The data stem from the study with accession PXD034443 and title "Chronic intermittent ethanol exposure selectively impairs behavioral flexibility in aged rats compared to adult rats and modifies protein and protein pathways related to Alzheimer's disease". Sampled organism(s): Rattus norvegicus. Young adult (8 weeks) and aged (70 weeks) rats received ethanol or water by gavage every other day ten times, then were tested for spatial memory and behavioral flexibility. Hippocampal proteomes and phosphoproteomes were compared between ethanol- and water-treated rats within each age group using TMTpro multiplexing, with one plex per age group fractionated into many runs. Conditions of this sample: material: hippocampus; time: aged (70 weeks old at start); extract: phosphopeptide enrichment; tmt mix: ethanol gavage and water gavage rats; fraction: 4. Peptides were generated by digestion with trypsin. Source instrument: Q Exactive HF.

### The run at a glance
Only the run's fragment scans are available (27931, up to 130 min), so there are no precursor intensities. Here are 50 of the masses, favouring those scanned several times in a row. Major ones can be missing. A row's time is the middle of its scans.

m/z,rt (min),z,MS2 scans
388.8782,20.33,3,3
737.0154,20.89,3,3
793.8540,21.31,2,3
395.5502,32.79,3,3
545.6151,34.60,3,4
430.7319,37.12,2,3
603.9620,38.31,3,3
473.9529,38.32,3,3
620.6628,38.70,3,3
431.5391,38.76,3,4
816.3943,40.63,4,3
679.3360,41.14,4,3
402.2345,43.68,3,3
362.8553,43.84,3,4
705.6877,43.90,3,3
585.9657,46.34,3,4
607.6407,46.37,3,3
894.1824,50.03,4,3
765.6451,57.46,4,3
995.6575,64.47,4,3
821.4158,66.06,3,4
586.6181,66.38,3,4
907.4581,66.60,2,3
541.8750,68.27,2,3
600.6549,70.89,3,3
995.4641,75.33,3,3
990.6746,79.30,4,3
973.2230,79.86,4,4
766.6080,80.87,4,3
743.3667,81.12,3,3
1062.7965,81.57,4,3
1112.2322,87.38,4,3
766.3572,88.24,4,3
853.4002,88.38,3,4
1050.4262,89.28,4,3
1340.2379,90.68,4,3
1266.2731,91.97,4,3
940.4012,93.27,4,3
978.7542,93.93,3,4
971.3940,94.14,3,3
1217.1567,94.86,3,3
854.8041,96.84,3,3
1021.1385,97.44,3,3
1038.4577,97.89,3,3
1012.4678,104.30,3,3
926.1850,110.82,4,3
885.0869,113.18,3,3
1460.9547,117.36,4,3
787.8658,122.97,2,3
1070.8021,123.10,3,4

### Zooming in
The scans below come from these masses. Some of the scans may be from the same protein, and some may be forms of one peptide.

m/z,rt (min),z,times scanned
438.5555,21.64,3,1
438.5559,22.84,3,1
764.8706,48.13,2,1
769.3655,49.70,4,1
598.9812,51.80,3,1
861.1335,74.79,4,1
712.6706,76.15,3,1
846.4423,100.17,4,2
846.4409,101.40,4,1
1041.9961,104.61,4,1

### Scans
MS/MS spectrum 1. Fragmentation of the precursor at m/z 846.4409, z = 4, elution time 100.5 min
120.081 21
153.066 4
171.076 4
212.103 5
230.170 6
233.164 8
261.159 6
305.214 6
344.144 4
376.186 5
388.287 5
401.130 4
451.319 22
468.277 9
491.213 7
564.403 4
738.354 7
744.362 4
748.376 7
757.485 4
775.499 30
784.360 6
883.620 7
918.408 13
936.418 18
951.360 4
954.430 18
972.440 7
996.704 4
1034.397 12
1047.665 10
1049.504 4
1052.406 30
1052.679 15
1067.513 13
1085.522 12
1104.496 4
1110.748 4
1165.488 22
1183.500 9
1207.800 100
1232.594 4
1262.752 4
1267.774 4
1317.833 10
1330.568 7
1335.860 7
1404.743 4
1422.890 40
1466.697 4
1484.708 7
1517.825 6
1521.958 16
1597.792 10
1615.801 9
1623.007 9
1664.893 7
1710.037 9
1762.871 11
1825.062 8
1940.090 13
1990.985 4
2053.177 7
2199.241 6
Assigned peaks:
451.319  y1 +K[TMTpro]
564.403  y2 +L
775.499  y4 +PN
1615.801  b8
1762.871  b9 +F
1990.985  b11 +LD
757.485  y4-H2O
1404.743  b7-H3PO4
1484.708  b7-H2O
1517.825  b8-H3PO4
1597.792  b8-H2O
1664.893  b9-H3PO4
344.144  int. LDD
376.186  int. FLD
491.213  int. FLDD
120.081  F immonium
305.214  tag ion
Leading candidate: [TMTpro]-K[TMTpro]YSS[Phospho]C[Carbamidomethyl]STIFLDDSTVSQPNLK[TMTpro]
Probability: 35%
Alternatives: [TMTpro]-K[TMTpro]YS[Phospho]SC[Carbamidomethyl]STIFLDDSTVSQPNLK[TMTpro] (confidence 25%); [TMTpro]-K[TMTpro]YSSC[Carbamidomethyl]S[Phospho]TIFLDDSTVSQPNLK[TMTpro] (confidence 25%)
Same sequence; the site is what is uncertain.

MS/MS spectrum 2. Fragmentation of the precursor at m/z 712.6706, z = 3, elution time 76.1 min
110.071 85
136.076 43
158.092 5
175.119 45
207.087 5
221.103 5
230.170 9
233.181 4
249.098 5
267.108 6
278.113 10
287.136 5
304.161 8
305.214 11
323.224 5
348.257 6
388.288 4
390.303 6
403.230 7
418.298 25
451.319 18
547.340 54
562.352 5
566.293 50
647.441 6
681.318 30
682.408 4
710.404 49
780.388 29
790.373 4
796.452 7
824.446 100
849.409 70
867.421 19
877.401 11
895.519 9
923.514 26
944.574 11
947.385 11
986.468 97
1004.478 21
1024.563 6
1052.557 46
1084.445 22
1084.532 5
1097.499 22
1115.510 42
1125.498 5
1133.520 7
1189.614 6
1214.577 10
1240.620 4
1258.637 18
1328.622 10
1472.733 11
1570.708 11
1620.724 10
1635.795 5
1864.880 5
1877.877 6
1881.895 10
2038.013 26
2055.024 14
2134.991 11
Assigned peaks:
175.119  y1 +R
304.161  y2 +E
403.230  y3 +V
566.293  y4 +Y
681.318  y5 +D
780.388  y6 +V
947.385  y7 +S[Phospho]
1084.445  y8 +H
418.298  b1 +[TMTpro]-I
547.340  b2 +E
710.404  b3 +Y
824.446  b4 +N
923.514  b5 +V
1052.557  b6 +E
1189.614  b7 +H
1570.708  b10 +S[Phospho]VD
158.092  y1-NH3
287.136  y2-NH3
849.409  y7-H3PO4
986.468  y8-H3PO4
1115.510  y9-H3PO4
1214.577  y10-H3PO4
1328.622  y11-H3PO4
1620.724  y13-H3PO4
1258.637  b8-H3PO4
1472.733  b10-H3PO4
1635.795  b11-H3PO4
390.303  a1
682.408  a3
796.452  a4
895.519  a5
1024.563  a6
249.098  int. EH-H2O
267.108  int. EH
278.113  int. YN
110.071  H immonium
136.076  Y immonium
305.214  tag ion
Leading candidate: [TMTpro]-IEYNVEHS[Phospho]VDYVER
Probability: 99%

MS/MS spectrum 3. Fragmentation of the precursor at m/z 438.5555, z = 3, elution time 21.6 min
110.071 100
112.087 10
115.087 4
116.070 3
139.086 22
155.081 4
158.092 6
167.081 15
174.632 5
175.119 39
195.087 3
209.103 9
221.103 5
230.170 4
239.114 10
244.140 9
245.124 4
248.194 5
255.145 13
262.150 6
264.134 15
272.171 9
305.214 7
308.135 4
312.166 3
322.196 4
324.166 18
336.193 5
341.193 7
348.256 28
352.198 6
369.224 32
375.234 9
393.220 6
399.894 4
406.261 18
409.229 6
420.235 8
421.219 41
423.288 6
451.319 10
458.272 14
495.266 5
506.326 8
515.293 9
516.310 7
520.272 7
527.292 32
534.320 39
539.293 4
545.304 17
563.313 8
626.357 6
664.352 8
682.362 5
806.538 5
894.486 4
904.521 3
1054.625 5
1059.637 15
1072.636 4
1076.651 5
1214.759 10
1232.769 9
Assigned peaks:
175.119  y1 +R
262.150  y2 +S
375.234  y3 +L
406.261  b1 +[TMTpro]-T
534.320  b2 +Q
336.193  b3++ +H
158.092  y1-NH3
244.140  y2-H2O
245.124  y2-NH3
458.272  y4-H3PO4
545.304  y5-H3PO4
682.362  y6-H3PO4
516.310  b2-H2O
506.326  a2
110.071  H immonium
112.087  R-NH3 immonium
305.214  tag ion
Leading candidate: [TMTpro]-TQHST[Phospho]LSR
Probability: 98%

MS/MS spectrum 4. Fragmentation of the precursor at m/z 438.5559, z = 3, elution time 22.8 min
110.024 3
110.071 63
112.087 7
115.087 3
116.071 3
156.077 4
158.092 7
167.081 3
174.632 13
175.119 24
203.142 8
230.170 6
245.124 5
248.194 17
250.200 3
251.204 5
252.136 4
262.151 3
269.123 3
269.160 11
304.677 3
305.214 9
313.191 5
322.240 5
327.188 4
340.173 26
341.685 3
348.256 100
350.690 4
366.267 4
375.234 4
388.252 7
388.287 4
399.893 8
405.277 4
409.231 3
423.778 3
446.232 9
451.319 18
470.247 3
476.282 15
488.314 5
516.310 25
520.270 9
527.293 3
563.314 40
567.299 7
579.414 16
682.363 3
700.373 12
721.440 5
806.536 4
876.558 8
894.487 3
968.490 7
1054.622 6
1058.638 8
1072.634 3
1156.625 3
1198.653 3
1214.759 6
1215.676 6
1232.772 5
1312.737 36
The same precursor as scan 3. A modification may sit on another residue here, which would move the fragments between the two sites. The peaks in common include scan 3's y1, y2 and y3.
Assigned peaks:
175.119  y1 +R
262.151  y2 +S
375.234  y3 +L
476.282  y4 +T
563.314  y5 +S
700.373  y6 +H
350.690  y6++
158.092  y1-NH3
245.124  y2-NH3
682.363  y6-H2O
341.685  y6-H2O++
516.310  b2-H3PO4
327.188  b3-H3PO4++
110.071  H immonium
112.087  R-NH3 immonium
305.214  tag ion
Leading candidate: [TMTpro]-T[Phospho]QHSTLSR
Probability: 99%

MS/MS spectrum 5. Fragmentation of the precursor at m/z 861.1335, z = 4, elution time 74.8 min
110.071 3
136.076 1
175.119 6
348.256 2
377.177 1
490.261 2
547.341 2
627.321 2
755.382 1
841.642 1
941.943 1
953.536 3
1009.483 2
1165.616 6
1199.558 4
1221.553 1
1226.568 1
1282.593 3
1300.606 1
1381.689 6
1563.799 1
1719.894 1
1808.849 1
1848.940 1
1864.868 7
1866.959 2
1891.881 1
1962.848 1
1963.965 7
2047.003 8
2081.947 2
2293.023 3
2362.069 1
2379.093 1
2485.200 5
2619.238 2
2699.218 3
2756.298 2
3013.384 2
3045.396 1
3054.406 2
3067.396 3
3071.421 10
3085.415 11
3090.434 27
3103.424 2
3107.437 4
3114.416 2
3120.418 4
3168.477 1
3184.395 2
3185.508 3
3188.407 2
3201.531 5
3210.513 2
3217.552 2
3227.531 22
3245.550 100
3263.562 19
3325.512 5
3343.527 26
Assigned peaks:
175.119  y1 +R
377.177  y3 +SD
490.261  y4 +I
627.321  y5 +H
755.382  y6 +Q
1199.558  y10
547.341  b2 +[TMTpro]-LE
953.536  b5 +SYR
1165.616  b7 +PD
1381.689  b9 +TD
1282.593  y11-H3PO4
1962.848  y16-H3PO4
1563.799  b11-H3PO4
1719.894  b12-H3PO4
1848.940  b13-H3PO4
1963.965  b14-H3PO4
3054.406  b23-H3PO4
110.071  H immonium
136.076  Y immonium
Leading candidate: [TMTpro]-LESYRPDTDLS[Phospho]REDT[Phospho]GC[Carbamidomethyl]NLQHISDR
Probability: 95%

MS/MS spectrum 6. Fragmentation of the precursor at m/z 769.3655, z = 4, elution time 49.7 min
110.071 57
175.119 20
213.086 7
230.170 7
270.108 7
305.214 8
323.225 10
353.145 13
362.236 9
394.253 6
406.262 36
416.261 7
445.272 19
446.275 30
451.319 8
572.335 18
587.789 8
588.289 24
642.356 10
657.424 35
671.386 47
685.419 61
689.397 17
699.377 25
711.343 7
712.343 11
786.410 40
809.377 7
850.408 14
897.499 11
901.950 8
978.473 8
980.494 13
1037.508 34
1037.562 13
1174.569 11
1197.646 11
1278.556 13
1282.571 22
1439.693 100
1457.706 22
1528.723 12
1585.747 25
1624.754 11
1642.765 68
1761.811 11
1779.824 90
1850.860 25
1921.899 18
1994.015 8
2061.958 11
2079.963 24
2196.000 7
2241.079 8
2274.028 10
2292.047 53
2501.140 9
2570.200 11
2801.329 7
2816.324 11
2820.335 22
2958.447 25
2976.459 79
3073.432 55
Assigned peaks:
175.119  y1 +R
416.261  y3 +LQ
642.356  y5 +PE
699.377  y6 +G
786.410  y7 +S
980.494  y9 +GH
1037.508  y10 +G
1174.569  y11 +H
587.789  y11++
1528.723  y14 +PEQ
1585.747  y15 +G
1642.765  y16 +G
1779.824  y17 +H
1850.860  y18 +A
1921.899  y19 +A
2079.963  y21 +GT
2292.047  y23 +PN[Deamidated]
406.262  b1 +[TMTpro]-T
1624.754  y16-H2O
1761.811  y17-H2O
2061.958  y21-H2O
2274.028  y23-H2O
572.335  b3-H3PO4
685.419  b4-H3PO4
897.499  b6-H3PO4
1197.646  b10-H3PO4
901.950  b16-H3PO4++
213.086  int. PN[Deamidated]
270.108  int. PN[Deamidated]G
110.071  H immonium
305.214  tag ion
Leading candidate: [TMTpro]-TPS[Phospho]LPN[Deamidated]GTAAHGGPEQHGGHSGPELQR
Probability: 90%

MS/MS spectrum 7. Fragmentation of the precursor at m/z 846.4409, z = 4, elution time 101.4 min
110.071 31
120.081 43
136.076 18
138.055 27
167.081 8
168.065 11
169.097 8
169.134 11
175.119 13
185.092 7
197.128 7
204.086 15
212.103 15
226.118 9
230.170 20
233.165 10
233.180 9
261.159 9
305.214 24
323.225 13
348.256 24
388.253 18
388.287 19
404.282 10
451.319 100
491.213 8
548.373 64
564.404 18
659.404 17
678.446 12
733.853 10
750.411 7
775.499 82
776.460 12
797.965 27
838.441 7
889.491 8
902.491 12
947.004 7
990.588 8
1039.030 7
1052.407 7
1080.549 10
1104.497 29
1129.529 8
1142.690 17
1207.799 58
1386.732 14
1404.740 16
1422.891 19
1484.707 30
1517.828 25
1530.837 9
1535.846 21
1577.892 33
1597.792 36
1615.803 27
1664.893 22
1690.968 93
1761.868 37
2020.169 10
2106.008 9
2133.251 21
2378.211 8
Assigned peaks:
451.319  y1 +K[TMTpro]
564.404  y2 +L
678.446  y3 +N
775.499  y4 +P
388.253  y4++
990.588  y6 +SQ
1615.803  b8
2106.008  b12
1404.740  b7-H3PO4
1484.707  b7-H2O
1517.828  b8-H3PO4
1597.792  b8-H2O
1664.893  b9-H3PO4
889.491  b10-H3PO4++
947.004  b11-H3PO4++
491.213  int. FLDD
120.081  F immonium
136.076  Y immonium
305.214  tag ion
Leading candidate: [TMTpro]-K[TMTpro]YSS[Phospho]C[Carbamidomethyl]STIFLDDSTVSQPNLK[TMTpro]
Probability: 40%
Alternatives: [TMTpro]-K[TMTpro]YS[Phospho]SC[Carbamidomethyl]STIFLDDSTVSQPNLK[TMTpro] (confidence 35%); [TMTpro]-K[TMTpro]YSSC[Carbamidomethyl]S[Phospho]TIFLDDSTVSQPNLK[TMTpro] (confidence 20%)
Same sequence; the site is what is uncertain.

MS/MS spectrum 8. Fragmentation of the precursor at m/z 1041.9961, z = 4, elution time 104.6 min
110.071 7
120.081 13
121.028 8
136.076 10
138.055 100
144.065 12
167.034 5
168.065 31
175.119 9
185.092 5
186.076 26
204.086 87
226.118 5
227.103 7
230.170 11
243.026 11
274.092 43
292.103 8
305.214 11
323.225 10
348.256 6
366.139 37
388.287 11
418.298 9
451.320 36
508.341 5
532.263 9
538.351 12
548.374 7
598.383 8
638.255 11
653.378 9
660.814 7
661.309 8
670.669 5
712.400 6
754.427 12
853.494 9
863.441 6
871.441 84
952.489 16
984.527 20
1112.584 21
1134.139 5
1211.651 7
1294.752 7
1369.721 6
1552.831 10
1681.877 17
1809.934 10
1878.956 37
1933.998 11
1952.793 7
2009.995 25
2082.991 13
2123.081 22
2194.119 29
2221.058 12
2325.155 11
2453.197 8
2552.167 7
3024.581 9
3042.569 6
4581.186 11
Assigned peaks:
175.119  y1 +R
532.263  y4 +GHY
661.309  y5 +E
871.441  y7 +PL
984.527  y8 +L
1112.584  y9 +Q
1211.651  y10 +V
1369.721  y12 +GT
418.298  b1 +[TMTpro]-L
1294.752  b6
712.400  b7++ +E
1552.831  b8 +E
1681.877  b9 +E
1809.934  b10 +Q
2221.058  b13 +S[Phospho]ML
2552.167  b16 +AME
1878.956  b11-H3PO4
2009.995  b12-H3PO4
2123.081  b13-H3PO4
2194.119  b14-H3PO4
2325.155  b15-H3PO4
2082.991  prec++
110.071  H immonium
136.076  Y immonium
305.214  tag ion
Leading candidate: [TMTpro]-LEDAEK[TMTpro]EEEQS[Phospho]MLAMEDEGTVQLPLEGHYR
Probability: 99%

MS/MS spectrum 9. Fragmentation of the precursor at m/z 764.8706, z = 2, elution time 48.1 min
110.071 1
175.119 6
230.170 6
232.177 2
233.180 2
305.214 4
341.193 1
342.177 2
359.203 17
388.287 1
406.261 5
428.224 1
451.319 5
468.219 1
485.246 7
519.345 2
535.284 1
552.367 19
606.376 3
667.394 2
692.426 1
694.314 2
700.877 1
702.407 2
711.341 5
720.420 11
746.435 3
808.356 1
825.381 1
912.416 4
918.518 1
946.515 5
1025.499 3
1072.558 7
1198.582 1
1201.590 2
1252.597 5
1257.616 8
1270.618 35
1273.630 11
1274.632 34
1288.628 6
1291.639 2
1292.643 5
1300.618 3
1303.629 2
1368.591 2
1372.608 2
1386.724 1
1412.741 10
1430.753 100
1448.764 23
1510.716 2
Assigned peaks:
175.119  y1 +R
359.203  y3 +PS
406.261  b1 +[TMTpro]-T
519.345  b2 +I
606.376  b3 +S
720.420  b4 +N
946.515  b6 +PE
341.193  y3-H2O
342.177  y3-NH3
428.224  y4-H3PO4
485.246  y5-H3PO4
711.341  y7-H3PO4
825.381  y8-H3PO4
912.416  y9-H3PO4
1025.499  y10-H3PO4
702.407  b4-H2O
1072.558  b8-H3PO4
692.426  a4
918.518  a6
305.214  tag ion
Leading candidate: [TMTpro]-TISNPEGS[Phospho]PSR
Probability: 99%

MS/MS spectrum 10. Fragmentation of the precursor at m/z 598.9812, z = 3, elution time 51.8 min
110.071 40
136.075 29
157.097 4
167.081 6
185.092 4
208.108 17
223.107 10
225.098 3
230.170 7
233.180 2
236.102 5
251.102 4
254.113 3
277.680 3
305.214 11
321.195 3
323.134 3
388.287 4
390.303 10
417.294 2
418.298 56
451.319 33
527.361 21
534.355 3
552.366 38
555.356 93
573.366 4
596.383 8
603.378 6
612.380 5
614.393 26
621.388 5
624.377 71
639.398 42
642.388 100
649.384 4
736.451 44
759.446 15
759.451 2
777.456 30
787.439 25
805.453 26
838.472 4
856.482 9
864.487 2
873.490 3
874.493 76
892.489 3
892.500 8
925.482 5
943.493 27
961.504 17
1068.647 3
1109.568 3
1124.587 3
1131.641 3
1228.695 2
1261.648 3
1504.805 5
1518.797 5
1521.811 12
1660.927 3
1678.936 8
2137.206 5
Assigned peaks:
451.319  y1 +K[TMTpro]
552.366  y2 +T
639.398  y3 +S
736.451  y4 +P
418.298  b1 +[TMTpro]-L
555.356  b2 +H
642.388  b3 +S
805.453  b4 +Y
892.489  b5 +S
534.355  y2-H2O
621.388  y3-H2O
892.500  y6-H3PO4
624.377  b3-H2O
787.439  b4-H2O
961.504  b6-H3PO4
390.303  a1
527.361  a2
614.393  a3
777.456  a4
864.487  a5
157.097  int. PS-CO
167.081  int. PS-H2O
185.092  int. PS
223.107  int. SY-CO
225.098  int. HS
251.102  int. SY
110.071  H immonium
136.075  Y immonium
305.214  tag ion
Leading candidate: [TMTpro]-LHSYSS[Phospho]PSTK[TMTpro]
Probability: 95%

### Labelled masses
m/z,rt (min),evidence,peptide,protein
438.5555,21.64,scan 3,[TMTpro]-TQHST[Phospho]LSR,Stx1b (or a close relative)
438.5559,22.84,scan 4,[TMTpro]-T[Phospho]QHSTLSR,Stx1b (or a close relative)
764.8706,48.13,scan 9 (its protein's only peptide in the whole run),[TMTpro]-TISNPEGS[Phospho]PSR,Erc2 (rests on one peptide)
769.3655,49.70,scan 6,[TMTpro]-TPS[Phospho]LPN[Deamidated]GTAAHGGPEQHGGHSGPELQR,Slc4a10
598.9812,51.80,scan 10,[TMTpro]-LHSYSS[Phospho]PSTK[TMTpro],Rbm15
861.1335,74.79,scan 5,[TMTpro]-LESYRPDTDLS[Phospho]REDT[Phospho]GC[Carbamidomethyl]NLQHISDR,Ccny
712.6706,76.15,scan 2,[TMTpro]-IEYNVEHS[Phospho]VDYVER,Stx1b
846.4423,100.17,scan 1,[TMTpro]-K[TMTpro]YSS[Phospho]C[Carbamidomethyl]STIFLDDSTVSQPNLK[TMTpro] (site uncertain),Ccny
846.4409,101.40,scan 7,[TMTpro]-K[TMTpro]YSS[Phospho]C[Carbamidomethyl]STIFLDDSTVSQPNLK[TMTpro] (site uncertain),Ccny
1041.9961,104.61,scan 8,[TMTpro]-LEDAEK[TMTpro]EEEQS[Phospho]MLAMEDEGTVQLPLEGHYR,Slc4a10

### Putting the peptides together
- Scans 1, 5 and 7: 2 peptides of Cyclin Y (Ccny, A0A8I5ZU57). These scans cover residues 23-47 and 97-117 of its 341 residues.
- Scans 2, 3 and 4: 2 peptides of Syntaxin-1B (Stx1b, P61265). These scans cover residues 117-124 and 232-245 of its 288 residues. 1 of the peptides could also come from a close relative.
- Scans 6 and 8: 2 peptides of Sodium-driven chloride bicarbonate exchanger (Slc4a10, Q80ZA5). These scans cover residues 451-477 and 1046-1075 of its 1117 residues.